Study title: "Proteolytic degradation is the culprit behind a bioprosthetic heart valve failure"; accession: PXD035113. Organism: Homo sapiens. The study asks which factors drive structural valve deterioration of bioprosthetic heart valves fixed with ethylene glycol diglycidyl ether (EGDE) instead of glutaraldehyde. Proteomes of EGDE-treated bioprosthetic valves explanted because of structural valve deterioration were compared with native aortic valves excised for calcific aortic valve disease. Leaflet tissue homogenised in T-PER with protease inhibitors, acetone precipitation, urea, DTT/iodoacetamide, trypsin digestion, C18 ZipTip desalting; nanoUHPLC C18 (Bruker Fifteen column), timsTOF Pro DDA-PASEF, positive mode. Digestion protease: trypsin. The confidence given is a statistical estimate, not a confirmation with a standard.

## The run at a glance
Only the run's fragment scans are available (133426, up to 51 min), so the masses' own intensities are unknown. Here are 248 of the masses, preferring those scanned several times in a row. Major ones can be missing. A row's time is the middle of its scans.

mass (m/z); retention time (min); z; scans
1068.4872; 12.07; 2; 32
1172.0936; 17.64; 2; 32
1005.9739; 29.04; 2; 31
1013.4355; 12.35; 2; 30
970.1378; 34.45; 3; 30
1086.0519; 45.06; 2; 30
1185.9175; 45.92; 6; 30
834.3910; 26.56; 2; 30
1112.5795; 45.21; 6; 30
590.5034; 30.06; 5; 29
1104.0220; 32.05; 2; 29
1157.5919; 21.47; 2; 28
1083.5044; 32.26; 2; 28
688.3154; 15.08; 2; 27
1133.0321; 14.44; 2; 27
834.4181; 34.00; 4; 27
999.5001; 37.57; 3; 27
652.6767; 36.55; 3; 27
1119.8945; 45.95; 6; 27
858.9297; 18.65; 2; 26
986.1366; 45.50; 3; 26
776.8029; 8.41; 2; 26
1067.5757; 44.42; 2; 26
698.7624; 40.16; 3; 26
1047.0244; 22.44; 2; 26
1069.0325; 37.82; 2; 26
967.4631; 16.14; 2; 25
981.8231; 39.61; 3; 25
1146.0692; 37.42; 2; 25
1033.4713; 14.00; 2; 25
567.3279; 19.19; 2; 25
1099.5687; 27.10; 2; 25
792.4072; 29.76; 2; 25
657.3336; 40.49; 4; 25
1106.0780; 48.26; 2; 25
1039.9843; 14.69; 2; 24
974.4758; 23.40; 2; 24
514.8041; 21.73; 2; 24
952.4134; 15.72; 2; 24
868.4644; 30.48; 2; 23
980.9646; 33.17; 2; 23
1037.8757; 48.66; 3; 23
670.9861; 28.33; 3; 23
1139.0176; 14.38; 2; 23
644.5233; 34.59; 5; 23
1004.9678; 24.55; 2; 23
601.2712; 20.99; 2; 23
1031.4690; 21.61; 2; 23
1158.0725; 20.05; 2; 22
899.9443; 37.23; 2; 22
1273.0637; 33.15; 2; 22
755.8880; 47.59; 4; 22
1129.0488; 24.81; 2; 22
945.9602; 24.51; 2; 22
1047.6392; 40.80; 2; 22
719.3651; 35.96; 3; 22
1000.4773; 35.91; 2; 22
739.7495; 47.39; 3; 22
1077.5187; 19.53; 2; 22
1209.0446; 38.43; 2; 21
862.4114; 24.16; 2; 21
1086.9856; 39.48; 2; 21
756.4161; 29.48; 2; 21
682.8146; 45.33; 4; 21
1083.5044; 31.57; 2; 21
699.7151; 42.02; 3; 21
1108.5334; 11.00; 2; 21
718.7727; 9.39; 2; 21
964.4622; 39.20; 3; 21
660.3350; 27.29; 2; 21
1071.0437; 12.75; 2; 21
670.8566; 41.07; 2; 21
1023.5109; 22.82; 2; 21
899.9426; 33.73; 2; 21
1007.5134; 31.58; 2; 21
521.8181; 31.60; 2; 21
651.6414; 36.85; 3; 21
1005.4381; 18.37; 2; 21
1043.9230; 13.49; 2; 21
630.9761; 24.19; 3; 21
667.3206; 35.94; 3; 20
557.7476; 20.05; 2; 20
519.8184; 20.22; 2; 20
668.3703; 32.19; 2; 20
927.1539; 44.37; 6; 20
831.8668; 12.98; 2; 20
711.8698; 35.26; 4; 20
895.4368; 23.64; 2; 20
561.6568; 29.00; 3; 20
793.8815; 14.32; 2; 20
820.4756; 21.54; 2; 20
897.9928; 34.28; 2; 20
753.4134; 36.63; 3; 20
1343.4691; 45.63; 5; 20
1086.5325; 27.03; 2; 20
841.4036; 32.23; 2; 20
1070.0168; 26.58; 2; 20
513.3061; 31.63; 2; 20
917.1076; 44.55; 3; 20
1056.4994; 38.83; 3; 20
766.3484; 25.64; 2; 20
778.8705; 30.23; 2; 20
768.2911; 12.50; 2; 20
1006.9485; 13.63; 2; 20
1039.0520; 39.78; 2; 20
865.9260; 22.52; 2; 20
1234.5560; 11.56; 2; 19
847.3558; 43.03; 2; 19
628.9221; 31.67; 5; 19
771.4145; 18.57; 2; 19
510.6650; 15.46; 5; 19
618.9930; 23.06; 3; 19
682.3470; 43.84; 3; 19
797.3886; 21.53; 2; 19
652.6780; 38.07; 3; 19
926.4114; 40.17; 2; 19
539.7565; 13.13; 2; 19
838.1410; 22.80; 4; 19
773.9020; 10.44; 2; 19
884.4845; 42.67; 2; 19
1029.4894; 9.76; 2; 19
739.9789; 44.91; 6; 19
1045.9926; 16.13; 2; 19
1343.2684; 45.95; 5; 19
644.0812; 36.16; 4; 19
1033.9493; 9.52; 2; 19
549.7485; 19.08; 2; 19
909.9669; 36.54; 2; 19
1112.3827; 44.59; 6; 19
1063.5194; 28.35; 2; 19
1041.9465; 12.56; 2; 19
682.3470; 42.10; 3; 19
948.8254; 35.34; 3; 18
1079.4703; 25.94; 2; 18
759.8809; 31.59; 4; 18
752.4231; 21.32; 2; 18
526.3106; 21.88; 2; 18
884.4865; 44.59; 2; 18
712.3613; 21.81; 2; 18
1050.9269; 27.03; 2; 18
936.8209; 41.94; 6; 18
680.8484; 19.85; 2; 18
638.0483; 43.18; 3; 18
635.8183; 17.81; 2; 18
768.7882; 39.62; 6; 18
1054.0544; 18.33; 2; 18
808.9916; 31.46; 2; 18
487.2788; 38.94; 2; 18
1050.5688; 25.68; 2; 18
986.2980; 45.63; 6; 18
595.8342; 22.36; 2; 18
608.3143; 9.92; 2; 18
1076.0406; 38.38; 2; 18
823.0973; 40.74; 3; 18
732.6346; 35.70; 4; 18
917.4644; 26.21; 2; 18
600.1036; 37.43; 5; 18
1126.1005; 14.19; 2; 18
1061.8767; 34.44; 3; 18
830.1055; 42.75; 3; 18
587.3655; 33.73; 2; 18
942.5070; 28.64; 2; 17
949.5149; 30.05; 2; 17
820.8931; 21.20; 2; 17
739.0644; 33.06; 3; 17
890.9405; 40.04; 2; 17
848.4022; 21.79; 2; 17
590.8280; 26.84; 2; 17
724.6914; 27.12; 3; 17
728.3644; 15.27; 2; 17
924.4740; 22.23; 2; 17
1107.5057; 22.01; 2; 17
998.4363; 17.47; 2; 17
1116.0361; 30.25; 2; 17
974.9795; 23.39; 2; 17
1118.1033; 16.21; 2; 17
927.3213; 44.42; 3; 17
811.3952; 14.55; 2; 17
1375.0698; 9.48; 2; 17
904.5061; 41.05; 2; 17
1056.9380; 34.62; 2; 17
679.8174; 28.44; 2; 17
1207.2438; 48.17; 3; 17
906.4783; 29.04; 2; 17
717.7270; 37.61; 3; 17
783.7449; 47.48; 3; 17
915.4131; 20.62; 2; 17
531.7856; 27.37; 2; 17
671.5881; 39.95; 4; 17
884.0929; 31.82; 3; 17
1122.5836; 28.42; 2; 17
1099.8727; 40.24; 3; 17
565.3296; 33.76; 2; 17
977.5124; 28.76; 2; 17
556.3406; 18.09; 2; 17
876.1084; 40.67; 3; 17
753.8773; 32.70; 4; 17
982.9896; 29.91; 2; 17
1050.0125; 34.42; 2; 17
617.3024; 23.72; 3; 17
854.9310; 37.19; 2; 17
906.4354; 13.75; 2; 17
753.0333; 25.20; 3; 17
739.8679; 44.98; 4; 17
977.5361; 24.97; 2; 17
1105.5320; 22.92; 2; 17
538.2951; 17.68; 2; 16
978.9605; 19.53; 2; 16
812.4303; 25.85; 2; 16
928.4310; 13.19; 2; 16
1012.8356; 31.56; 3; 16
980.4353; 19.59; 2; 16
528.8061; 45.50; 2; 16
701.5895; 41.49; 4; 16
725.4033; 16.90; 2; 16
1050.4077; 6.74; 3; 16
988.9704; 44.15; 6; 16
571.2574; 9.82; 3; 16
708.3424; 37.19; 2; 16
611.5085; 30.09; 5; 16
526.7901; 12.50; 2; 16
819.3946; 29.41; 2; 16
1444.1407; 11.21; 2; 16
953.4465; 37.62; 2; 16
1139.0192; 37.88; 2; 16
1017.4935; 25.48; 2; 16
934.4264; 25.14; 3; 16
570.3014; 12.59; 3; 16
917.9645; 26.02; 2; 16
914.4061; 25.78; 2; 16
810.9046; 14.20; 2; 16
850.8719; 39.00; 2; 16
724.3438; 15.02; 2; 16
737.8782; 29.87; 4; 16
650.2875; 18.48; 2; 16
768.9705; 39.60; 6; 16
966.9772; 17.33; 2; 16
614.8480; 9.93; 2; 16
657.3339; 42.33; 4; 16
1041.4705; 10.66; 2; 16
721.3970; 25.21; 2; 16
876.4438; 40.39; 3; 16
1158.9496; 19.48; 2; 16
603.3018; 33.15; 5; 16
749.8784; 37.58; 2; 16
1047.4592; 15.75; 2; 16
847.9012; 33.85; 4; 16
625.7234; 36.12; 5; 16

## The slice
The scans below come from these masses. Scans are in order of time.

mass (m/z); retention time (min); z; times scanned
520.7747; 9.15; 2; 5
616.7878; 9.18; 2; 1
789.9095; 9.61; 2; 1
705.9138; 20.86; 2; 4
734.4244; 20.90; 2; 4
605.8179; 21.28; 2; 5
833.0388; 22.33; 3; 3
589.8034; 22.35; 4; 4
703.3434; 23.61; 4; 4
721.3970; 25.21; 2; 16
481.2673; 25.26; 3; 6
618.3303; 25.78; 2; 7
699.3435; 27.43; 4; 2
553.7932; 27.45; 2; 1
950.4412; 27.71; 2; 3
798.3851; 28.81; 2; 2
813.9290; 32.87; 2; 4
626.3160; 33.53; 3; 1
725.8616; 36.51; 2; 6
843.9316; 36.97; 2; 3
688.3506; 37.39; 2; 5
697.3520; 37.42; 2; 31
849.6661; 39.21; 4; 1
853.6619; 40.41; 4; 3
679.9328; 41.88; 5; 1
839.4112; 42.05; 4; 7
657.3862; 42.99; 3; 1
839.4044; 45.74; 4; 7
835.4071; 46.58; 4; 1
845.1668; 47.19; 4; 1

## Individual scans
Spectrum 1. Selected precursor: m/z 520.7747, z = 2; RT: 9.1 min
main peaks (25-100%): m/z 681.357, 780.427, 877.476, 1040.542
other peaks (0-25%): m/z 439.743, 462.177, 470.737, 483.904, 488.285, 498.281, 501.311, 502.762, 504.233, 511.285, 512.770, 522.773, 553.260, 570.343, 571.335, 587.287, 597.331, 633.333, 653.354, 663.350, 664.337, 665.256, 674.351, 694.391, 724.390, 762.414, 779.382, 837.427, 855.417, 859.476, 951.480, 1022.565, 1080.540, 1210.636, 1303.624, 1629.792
Assigned peaks:
b4 488.285
y5 553.260
b5-H2O 633.333
y6-H2O 663.350
y6-NH3 664.337
internal-PVKYGE 674.351
y6 681.357
y7-H2O 762.414
y7 780.427
b7 837.427
y8-H2O 859.476
y8 877.476
precursor 1040.542
Sequence: YPVKYGEGK
Certainty: 99%

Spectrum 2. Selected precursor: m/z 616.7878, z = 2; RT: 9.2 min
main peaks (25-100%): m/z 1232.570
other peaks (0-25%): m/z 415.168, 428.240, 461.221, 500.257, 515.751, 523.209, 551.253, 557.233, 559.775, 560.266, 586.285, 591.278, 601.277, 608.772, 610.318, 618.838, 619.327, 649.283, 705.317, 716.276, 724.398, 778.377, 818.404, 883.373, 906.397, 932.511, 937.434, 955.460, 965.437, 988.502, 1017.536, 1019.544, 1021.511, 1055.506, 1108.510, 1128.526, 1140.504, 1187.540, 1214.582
Assigned peaks: none
Sequence: no peptide assigned

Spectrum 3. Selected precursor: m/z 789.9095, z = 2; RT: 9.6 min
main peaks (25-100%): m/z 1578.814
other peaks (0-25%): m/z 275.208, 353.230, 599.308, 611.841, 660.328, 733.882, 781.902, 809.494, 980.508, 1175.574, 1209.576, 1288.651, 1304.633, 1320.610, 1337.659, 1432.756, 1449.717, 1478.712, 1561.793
Assigned peaks:
y2 275.208
b5 599.308
y11-H2O(2+) 660.328
y8 980.508
b10 1175.574
y10 1209.576
b11 1304.633
y11-NH3 1320.610
precursor 1578.814
Sequence: LKQNDFNSVEEKK
Certainty: 90%

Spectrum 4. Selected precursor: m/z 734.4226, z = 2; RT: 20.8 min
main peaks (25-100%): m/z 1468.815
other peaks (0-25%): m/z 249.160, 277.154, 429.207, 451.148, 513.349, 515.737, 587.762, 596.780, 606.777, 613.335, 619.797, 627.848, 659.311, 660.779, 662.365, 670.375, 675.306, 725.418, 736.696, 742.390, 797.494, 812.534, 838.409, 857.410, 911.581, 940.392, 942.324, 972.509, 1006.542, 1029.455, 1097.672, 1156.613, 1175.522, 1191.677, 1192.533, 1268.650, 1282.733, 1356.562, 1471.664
Assigned peaks: none
Sequence: unidentified

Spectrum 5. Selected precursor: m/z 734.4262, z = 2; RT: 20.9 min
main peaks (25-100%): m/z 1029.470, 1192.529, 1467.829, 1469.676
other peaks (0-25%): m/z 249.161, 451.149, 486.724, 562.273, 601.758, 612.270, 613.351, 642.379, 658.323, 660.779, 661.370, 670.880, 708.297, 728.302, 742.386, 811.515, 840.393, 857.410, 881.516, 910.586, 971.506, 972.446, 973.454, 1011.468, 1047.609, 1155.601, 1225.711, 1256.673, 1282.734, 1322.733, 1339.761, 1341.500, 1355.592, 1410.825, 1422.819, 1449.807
Assigned peaks:
b11(2+) 661.370
y7 811.515
y8 910.586
y10 1282.734
y11-NH3 1322.733
y11 1339.761
Sequence: KGE[Carbamidomethyl]WVALNPLRK
Certainty: 15%
Other possibilities: K[Carbamidomethyl]GEWVALNPLRK [15%]; [Carbamidomethyl]-KGEWVALNPLRK [5%]

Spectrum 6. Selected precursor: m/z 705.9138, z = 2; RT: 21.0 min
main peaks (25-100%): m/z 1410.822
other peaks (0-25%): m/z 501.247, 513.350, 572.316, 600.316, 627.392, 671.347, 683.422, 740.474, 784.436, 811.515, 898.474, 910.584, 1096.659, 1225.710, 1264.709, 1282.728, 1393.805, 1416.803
Assigned peaks:
b4 501.247
y4 513.350
a5 572.316
b5 600.316
y5 627.392
b6 671.347
y6 740.474
b7 784.436
y7 811.515
b8 898.474
y8 910.584
y9 1096.659
y10 1225.710
b11 1264.709
y11 1282.728
precursor 1410.822
Sequence: KGEWVALNPLRK
Certainty: 99%

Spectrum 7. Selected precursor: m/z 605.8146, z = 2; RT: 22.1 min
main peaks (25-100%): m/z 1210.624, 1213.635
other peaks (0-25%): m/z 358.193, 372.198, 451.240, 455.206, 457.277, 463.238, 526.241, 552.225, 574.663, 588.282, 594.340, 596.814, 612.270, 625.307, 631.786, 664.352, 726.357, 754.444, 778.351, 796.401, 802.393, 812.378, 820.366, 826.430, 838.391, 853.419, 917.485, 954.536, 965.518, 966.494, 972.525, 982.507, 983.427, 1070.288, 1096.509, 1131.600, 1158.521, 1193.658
Assigned peaks:
y4 457.277
y5 594.340
precursor-H2O(2+) 596.814
b7 853.419
y8 982.507
precursor 1210.624
Sequence: DLGIW[Dioxidation]HVPNK
Certainty: 40%

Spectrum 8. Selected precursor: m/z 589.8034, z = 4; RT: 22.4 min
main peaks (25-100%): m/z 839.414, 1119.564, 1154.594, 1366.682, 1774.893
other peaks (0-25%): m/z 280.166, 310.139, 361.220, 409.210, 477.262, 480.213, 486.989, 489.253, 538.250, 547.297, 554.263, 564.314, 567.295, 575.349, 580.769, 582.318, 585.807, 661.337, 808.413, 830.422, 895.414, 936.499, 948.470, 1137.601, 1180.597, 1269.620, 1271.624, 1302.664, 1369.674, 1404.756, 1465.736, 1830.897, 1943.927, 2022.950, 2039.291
Assigned peaks:
internal-PPD 310.139
internal-PPDV 409.210
y12(3+) 489.253
b6-H2O 564.314
y4 575.349
b6 582.318
b13-H2O(2+) 661.337
y14-H2O(2+) 830.422
y14(2+) 839.414
y9 1154.594
y10 1269.620
y11 1366.682
y12 1465.736
y15 1774.893
Sequence: QLGLP[Oxidation]GPPDVPDHAAYHPFRR
Certainty: 35%

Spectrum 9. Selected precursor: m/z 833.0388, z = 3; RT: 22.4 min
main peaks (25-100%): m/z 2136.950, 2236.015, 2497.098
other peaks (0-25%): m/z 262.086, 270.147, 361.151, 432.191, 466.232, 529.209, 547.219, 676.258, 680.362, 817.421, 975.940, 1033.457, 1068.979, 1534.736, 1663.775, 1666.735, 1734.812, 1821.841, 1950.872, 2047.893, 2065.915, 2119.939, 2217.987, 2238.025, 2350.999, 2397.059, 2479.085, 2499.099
Assigned peaks:
b2 262.086
b3 361.151
b4 432.191
y4 466.232
b5-H2O 529.209
b5 547.219
b6 676.258
y6 680.362
y7 817.421
y17(2+) 975.940
y18(2+) 1033.457
y19(2+) 1068.979
y13 1534.736
y14 1663.775
y15 1734.812
y16 1821.841
y17 1950.872
y18-H2O 2047.893
y18 2065.915
y19-NH3 2119.939
y19 2136.950
y20 2236.015
b21 2350.999
precursor 2497.098
Sequence: TC[Carbamidomethyl]VADESAENC[Carbamidomethyl]DKSLHTLFGDK
Certainty: 99%

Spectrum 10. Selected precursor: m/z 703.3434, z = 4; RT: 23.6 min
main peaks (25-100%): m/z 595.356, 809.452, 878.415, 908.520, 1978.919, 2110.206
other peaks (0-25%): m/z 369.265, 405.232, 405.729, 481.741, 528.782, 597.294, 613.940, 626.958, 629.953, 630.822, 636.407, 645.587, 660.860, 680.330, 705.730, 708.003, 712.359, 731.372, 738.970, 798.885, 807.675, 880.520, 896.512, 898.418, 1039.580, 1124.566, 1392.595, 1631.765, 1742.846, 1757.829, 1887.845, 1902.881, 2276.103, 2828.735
Assigned peaks:
b3 369.265
b7(2+) 405.232
b5 595.356
y5 636.407
y11(2+) 712.359
b7 809.452
y14(2+) 878.415
b8 908.520
Sequence: LVRPEVDVM[Oxidation]C[Carbamidomethyl]TAFH[Oxidation]DNEETFLKK
Certainty: 30%

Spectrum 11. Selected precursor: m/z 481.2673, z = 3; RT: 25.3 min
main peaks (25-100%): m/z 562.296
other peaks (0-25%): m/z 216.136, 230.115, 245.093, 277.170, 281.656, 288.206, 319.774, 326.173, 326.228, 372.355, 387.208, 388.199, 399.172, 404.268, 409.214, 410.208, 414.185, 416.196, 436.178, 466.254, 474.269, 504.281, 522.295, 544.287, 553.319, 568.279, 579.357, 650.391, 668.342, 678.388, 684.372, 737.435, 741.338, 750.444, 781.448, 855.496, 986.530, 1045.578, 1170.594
Assigned peaks:
y5(2+) 281.656
internal-PDL 326.173
internal-PGNF 416.196
internal-PVPDL 522.295
b5 553.319
y5 562.296
b6 668.342
y9 986.530
Sequence: MKPVPDLVPGNFK
Certainty: 90%

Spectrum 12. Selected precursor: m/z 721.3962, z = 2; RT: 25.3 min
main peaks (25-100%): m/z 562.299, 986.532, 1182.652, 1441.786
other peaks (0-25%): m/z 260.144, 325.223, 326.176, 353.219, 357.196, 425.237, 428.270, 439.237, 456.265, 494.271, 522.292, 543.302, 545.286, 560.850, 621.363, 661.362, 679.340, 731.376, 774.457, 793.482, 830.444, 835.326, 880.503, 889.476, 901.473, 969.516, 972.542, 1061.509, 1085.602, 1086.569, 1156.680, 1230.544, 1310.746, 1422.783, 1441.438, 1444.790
Assigned peaks:
b2 260.144
internal-KPV 325.223
b3 357.196
internal-VPDL 425.237
a4 428.270
b4-NH3 439.237
b4 456.265
internal-PVPDL 522.292
y10(2+) 543.302
y5 562.299
internal-PVPDLV 621.363
y6 661.362
y7 774.457
b8 880.503
y8 889.476
y9-NH3 969.516
y9 986.532
y10 1085.602
y11 1182.652
y12 1310.746
precursor 1441.786
Sequence: MKPVPDLVPGNFK
Certainty: 99%

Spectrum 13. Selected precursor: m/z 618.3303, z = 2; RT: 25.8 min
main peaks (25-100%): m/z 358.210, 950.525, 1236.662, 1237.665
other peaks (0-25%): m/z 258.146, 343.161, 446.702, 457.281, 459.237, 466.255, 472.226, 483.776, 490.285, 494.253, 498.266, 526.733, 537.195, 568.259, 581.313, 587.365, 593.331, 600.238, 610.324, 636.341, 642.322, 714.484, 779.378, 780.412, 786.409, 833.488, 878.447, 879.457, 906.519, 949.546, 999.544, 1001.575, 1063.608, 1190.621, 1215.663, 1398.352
Assigned peaks:
a2 258.146
b3 343.161
y3 358.210
y4 457.281
internal-GIWH 494.253
b5 642.322
b6 779.378
y6 780.412
b7 878.447
y8 950.525
y9 1063.608
Sequence: [Carbamidomethyl]-DLGIWHVPNK
Certainty: 60%
Other possibilities: D[Carbamidomethyl]LGIWHVPNK [25%]

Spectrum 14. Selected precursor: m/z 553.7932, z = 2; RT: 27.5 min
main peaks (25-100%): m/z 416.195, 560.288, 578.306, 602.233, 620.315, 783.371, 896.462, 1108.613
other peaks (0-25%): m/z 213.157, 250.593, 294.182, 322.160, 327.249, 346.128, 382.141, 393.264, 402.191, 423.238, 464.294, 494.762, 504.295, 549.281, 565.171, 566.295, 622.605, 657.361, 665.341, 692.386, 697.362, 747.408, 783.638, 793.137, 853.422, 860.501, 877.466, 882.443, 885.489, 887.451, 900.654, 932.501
Assigned peaks:
y2 294.182
b3 416.195
y3-H2O 423.238
y7-NH3(2+) 494.762
y4 578.306
y6 877.466
Sequence: TQWIHFFK
Certainty: 90%

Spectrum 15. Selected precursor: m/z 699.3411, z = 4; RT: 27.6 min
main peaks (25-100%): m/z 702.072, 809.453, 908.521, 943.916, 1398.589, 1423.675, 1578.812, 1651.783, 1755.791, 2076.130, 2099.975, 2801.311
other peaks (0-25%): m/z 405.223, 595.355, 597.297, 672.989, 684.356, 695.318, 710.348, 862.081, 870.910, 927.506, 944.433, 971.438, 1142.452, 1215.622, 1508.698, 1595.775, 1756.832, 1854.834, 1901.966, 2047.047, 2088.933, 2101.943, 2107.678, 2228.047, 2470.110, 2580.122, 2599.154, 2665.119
Assigned peaks:
b7(2+) 405.223
b5 595.355
b7 809.453
b8 908.521
y15(2+) 943.916
y11 1423.675
y13 1595.775
y14 1755.791
Sequence: LVRPEVDVMC[Carbamidomethyl]TAFH[Oxidation]DNEETFLKK
Certainty: 25%
Other possibilities: LVRPEVDVM[Oxidation]C[Carbamidomethyl]TAFHDNEETFLKK [5%]

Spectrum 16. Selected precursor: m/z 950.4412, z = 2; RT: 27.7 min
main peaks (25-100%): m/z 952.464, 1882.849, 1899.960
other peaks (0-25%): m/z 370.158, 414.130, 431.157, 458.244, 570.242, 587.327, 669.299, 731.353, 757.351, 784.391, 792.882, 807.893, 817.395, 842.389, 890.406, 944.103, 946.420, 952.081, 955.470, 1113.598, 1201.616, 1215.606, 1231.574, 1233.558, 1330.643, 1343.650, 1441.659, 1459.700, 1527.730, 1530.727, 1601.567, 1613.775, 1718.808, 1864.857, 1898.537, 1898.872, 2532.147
Assigned peaks:
y3 370.158
b3 431.157
y5 570.242
b13-NH3(2+) 757.351
y14(2+) 792.882
y8 946.420
b10 1231.574
b11 1330.643
b12 1459.700
b13 1530.727
b14-H2O 1613.775
b15 1718.808
Sequence: WEDPGKQLYNVEATSY
Certainty: 99%

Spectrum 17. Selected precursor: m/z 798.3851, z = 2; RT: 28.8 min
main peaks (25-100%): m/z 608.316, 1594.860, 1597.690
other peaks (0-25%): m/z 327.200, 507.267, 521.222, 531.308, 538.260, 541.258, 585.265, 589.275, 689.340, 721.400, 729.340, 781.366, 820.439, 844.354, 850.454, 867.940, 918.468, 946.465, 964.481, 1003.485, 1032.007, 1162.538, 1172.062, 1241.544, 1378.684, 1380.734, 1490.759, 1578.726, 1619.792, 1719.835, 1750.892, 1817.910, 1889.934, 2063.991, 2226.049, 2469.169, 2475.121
Assigned peaks:
b4 507.267
y4 531.308
b5 608.316
Sequence: YFPVTNDNNAWVR
Certainty: 90%
Probable co-eluting peptide: RPSC[Carbamidomethyl]DIDKPPPNIELTGNGYNELTGQFR, 4+, precursor 797.89. Ions: y6 721.400, b6 729.340, y8 964.481, b14 1619.792

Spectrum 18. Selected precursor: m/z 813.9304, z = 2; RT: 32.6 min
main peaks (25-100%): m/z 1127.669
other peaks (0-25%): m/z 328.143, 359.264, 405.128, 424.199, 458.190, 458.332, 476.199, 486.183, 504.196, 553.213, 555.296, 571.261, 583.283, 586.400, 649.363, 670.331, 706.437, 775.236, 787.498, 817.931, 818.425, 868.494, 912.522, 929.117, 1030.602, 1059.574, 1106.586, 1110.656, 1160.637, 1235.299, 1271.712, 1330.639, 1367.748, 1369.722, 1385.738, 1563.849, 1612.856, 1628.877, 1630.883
Assigned peaks: none
Sequence: unidentified

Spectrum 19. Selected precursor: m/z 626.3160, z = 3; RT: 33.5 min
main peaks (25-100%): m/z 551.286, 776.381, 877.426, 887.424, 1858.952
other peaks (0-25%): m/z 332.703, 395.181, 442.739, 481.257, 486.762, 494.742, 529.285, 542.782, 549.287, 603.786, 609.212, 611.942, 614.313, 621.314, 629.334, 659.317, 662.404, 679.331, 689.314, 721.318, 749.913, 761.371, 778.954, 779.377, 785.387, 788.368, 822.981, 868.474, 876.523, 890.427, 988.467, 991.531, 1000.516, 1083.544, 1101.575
Assigned peaks:
y8-H2O(2+) 486.762
b9(2+) 551.286
b5 659.317
y5 679.331
y6 776.381
b6 788.368
y7 877.426
b7 887.424
b8 1000.516
b9-H2O 1083.544
b9 1101.575
Sequence: MREIEEVLTPEMLMR
Certainty: 90%

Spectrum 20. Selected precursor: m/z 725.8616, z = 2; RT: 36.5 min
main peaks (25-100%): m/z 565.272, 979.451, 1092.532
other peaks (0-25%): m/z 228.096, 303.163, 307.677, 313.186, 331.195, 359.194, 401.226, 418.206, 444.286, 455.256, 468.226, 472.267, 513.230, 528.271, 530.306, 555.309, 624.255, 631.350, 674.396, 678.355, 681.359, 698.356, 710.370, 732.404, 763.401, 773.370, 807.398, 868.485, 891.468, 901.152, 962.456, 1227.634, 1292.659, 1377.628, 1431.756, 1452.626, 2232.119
Assigned peaks:
b3-H2O 228.096
b4 359.194
y3 418.206
internal-IID[Carbamidomethyl]E 528.271
y4 565.272
y5 678.355
b7 773.370
y6 807.398
y7 979.451
y8 1092.532
y10 1292.659
Sequence: ASSIID[Carbamidomethyl]ELFQDR
Certainty: 75%

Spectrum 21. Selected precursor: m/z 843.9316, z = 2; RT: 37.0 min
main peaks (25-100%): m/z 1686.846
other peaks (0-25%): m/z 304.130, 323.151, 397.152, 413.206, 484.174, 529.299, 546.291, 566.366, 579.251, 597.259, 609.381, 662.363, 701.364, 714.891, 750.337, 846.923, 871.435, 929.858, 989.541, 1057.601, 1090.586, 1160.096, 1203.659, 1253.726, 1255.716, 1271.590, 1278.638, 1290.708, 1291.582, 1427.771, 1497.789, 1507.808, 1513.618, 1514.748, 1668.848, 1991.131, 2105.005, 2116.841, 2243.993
Assigned peaks:
b3 397.152
b4 484.174
b5-H2O 579.251
b5 597.259
y8 989.541
y9 1090.586
y10 1203.659
y11 1290.708
y12 1427.771
y13-NH3 1497.789
precursor 1686.846
Sequence: [Carbamidomethyl]-DSHSLTTNIMEILR
Certainty: 20%
Other possibilities: D[Carbamidomethyl]SHSLTTNIMEILR [10%]; DSH[Carbamidomethyl]SLTTNIMEILR [5%]

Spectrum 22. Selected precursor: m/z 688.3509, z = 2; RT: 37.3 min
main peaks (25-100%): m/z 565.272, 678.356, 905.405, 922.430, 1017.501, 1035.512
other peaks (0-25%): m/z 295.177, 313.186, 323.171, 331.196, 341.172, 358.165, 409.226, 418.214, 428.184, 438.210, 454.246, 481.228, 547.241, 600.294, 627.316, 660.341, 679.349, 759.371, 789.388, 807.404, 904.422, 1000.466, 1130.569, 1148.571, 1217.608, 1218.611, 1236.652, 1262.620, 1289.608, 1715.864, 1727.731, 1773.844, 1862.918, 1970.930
Assigned peaks: none
Sequence: unassigned

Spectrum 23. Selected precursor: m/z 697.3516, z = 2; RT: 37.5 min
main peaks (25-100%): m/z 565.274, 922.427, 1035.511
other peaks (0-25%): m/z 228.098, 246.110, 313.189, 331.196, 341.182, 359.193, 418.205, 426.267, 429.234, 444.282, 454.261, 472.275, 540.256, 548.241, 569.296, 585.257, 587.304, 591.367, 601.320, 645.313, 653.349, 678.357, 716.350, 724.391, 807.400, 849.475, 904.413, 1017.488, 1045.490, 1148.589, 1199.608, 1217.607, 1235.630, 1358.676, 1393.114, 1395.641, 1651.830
Assigned peaks:
b3-H2O 228.098
b3 246.110
a4 331.196
b4-H2O 341.182
b4 359.193
y3 418.205
internal-SIID 429.234
a5 444.282
b5 472.275
y4-NH3 548.241
y4 565.274
b6-H2O 569.296
b6 587.304
y5 678.357
b7 716.350
y6 807.400
y7-H2O 904.413
y7 922.427
y8 1035.511
y9 1148.589
y10-H2O 1217.607
y10 1235.630
Sequence: ASSIIDELFQDR
Certainty: 99%

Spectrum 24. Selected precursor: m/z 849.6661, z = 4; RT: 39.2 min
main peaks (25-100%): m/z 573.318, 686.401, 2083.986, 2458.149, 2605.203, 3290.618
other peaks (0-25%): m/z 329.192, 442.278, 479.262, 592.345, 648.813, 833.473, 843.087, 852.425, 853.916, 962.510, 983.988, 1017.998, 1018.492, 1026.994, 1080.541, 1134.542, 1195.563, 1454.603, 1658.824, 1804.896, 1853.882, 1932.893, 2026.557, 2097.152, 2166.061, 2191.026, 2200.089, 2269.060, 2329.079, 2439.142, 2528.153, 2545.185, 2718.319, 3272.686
Assigned peaks:
b4 479.262
b5 592.345
b11(2+) 648.813
b7 852.425
b15-H2O(2+) 853.916
b18-H2O(2+) 1017.998
b18-NH3(2+) 1018.492
b18(2+) 1026.994
b9 1080.541
b10 1195.563
b19 2200.089
b20 2329.079
b21 2458.149
b22 2605.203
b23 2718.319
Sequence: VIEHIMEDLDTNADKQLSFEEFIM[Carbamidomethyl]LMAR
Certainty: 15%
Other possibilities: VIEHIMEDLDTNADKQLSFEEFIMLM[Carbamidomethyl]AR [10%]; VIEHIMEDLDTNADKQLSFEE[Carbamidomethyl]FIMLMAR [5%]; VIEHIMEDLDTNADKQLSFE[Carbamidomethyl]EFIMLMAR [5%]

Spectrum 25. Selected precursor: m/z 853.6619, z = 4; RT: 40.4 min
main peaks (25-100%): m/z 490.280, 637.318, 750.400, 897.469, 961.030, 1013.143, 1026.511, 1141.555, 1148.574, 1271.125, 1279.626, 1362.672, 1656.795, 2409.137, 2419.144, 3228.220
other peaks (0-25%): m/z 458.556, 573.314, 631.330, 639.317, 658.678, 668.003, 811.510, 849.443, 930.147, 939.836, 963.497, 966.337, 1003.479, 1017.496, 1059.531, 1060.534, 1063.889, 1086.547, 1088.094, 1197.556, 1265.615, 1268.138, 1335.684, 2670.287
Assigned peaks: none
Sequence: no peptide assigned

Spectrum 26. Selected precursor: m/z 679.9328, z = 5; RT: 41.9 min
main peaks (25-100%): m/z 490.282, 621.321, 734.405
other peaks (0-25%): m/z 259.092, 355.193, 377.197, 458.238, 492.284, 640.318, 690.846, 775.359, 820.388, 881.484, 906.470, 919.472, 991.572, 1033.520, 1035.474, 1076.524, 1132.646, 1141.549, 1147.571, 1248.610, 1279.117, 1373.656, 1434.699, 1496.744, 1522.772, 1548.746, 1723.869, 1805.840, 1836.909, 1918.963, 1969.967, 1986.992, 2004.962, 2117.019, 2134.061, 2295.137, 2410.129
Assigned peaks: none
Sequence: no reliable match

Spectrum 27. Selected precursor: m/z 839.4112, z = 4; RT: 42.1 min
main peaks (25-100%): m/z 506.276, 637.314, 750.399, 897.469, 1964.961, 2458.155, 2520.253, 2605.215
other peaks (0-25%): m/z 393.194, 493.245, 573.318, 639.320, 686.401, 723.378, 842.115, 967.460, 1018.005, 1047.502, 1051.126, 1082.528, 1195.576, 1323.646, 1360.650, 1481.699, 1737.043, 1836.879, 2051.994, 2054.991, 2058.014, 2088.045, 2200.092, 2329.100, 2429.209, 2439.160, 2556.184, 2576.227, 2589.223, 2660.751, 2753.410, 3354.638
Assigned peaks:
y3 393.194
y4 506.276
y5-CH4SO 573.318
y5 637.314
y6-CH4SO 686.401
b6 723.378
y6 750.399
y7 897.469
b8 967.460
b18-H2O(2+) 1018.005
b10 1195.576
b13 1481.699
b19 2200.092
b20 2329.100
b21 2458.155
b22 2605.215
Sequence: VIEHIMEDLDTNADKQLSFEEFIMLM[Oxidation]AR
Certainty: 90%

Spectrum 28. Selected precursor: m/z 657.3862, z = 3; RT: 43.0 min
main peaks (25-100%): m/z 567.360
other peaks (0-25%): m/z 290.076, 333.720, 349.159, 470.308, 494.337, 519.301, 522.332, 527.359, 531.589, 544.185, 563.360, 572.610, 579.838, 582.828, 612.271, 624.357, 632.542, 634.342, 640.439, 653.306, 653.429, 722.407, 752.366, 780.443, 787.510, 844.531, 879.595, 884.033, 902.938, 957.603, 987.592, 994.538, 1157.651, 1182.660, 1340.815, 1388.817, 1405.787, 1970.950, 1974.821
Assigned peaks:
y6(2+) 333.720
y4 470.308
b5-NH3 522.332
y5 567.360
y13(2+) 780.443
b10 1157.651
Sequence: LALLQLKDFDFVPPVVR
Certainty: 85%

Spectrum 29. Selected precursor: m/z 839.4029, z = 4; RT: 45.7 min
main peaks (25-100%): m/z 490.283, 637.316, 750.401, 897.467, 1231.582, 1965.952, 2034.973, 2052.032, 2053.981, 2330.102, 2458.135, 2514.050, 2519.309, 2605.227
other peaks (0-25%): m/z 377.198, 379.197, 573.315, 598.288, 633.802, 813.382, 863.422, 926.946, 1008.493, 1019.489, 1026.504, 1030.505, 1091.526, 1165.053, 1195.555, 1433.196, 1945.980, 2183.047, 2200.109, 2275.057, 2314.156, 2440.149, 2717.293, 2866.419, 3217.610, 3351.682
Same precursor as scan 27, but 4 min later. A modification may sit on another residue here, which would move the fragments between the two sites. Shared peaks include scan 27's b10, b21, b22, y5, y6 and y7.
Assigned peaks:
y3 377.198
y4 490.283
y5-CH4SO 573.315
b10(2+) 598.288
y5 637.316
y6 750.401
y7 897.467
b16(2+) 926.946
y8-H2O 1008.493
y8 1026.504
b19-H2O(2+) 1091.526
b20(2+) 1165.053
b10 1195.555
b24(2+) 1433.196
b17 1965.952
b18-H2O 2034.973
b19-NH3 2183.047
y19 2275.057
b21-H2O 2440.149
b21 2458.135
b22 2605.227
Sequence: VIEHIMEDLDTNADKQLSFEEFIM[Oxidation]LMAR
Certainty: 90%

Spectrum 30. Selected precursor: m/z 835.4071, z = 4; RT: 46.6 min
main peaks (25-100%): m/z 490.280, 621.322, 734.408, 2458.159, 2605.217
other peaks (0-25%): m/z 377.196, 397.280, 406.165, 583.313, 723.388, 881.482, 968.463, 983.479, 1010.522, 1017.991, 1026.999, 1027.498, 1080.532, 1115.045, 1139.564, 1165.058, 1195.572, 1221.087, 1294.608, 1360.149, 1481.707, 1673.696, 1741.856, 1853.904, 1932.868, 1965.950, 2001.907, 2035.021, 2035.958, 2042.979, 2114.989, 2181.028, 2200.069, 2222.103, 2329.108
Compared with scan 29, the neutral mass is about 15.98 Da lighter. The peaks in common include that scan's b10, b17, b20(2+), b21, b22, y3 and y4. Moved by the same mass: that scan's y5 to 621.322, y6 to 734.408, y7 to 881.482, y8 to 1010.522.
Assigned peaks:
y3 377.196
internal-FEE 406.165
y4 490.280
y5 621.322
b6 723.388
y6 734.408
y7 881.482
b17(2+) 983.479
y8 1010.522
b18-H2O(2+) 1017.991
b18(2+) 1026.999
b18(2+)+i 1027.498
b9 1080.532
y9 1139.564
b20(2+) 1165.058
b10 1195.572
b22-NH3(2+) 1294.608
b13 1481.707
b17 1965.950
b18-NH3 2035.958
y17 2042.979
b19 2200.069
b20 2329.108
b21 2458.159
b22 2605.217
Sequence: VIEHIMEDLDTNADKQLSFEEFIMLMAR
Certainty: 99%

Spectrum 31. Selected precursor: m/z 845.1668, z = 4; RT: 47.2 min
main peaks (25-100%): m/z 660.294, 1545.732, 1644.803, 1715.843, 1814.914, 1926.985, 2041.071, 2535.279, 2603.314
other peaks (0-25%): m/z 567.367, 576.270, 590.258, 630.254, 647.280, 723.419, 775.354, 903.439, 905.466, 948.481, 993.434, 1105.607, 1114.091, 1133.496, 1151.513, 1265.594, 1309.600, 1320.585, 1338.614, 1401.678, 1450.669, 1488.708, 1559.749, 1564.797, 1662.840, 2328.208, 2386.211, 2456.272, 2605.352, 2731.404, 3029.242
Assigned peaks:
b6-NH3 630.254
b6 647.280
b9 993.434
y19(2+) 1114.091
b11-H2O 1133.496
b11 1151.513
b12-NH3 1320.585
y11 1401.678
b13 1450.669
y12 1488.708
y13 1545.732
y14 1644.803
b15 1662.840
y15 1715.843
y16 1814.914
y18 2041.071
y20 2328.208
y22 2456.272
y23 2603.314
y24 2731.404
Sequence: ANFDAQQFAGTWLLVAVGSAC[Carbamidomethyl]RFLQEQGHR
Certainty: 90%

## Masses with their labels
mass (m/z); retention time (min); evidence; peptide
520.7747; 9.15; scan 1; YPVKYGEGK
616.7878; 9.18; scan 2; unlabelled
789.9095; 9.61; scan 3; LKQNDFNSVEEKK
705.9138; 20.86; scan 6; KGEWVALNPLRK
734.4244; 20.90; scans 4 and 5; KGE[Carbamidomethyl]WVALNPLRK (only a guess)
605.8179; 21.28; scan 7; DLGIW[Dioxidation]HVPNK (only a guess)
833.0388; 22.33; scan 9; TC[Carbamidomethyl]VADESAENC[Carbamidomethyl]DKSLHTLFGDK
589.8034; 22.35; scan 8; QLGLP[Oxidation]GPPDVPDHAAYHPFRR (only a guess)
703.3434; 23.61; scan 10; LVRPEVDVM[Oxidation]C[Carbamidomethyl]TAFH[Oxidation]DNEETFLKK (only a guess)
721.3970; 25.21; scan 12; MKPVPDLVPGNFK
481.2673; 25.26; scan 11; MKPVPDLVPGNFK
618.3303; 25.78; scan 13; [Carbamidomethyl]-DLGIWHVPNK (site uncertain)
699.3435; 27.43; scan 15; LVRPEVDVMC[Carbamidomethyl]TAFH[Oxidation]DNEETFLKK (only a guess)
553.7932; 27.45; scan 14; TQWIHFFK
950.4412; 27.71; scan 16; WEDPGKQLYNVEATSY
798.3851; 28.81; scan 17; YFPVTNDNNAWVR
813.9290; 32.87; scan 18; unlabelled
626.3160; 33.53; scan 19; MREIEEVLTPEMLMR
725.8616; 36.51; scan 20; ASSIID[Carbamidomethyl]ELFQDR (uncertain)
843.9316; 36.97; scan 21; [Carbamidomethyl]-DSHSLTTNIMEILR (only a guess)
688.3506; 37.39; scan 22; unlabelled
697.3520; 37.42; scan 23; ASSIIDELFQDR
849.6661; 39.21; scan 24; VIEHIMEDLDTNADKQLSFEEFIM[Carbamidomethyl]LMAR (only a guess)
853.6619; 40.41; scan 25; unlabelled
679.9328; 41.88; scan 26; unlabelled
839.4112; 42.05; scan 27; VIEHIMEDLDTNADKQLSFEEFIMLM[Oxidation]AR
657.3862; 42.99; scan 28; LALLQLKDFDFVPPVVR
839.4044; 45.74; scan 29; VIEHIMEDLDTNADKQLSFEEFIM[Oxidation]LMAR
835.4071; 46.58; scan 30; VIEHIMEDLDTNADKQLSFEEFIMLMAR
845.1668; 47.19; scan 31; ANFDAQQFAGTWLLVAVGSAC[Carbamidomethyl]RFLQEQGHR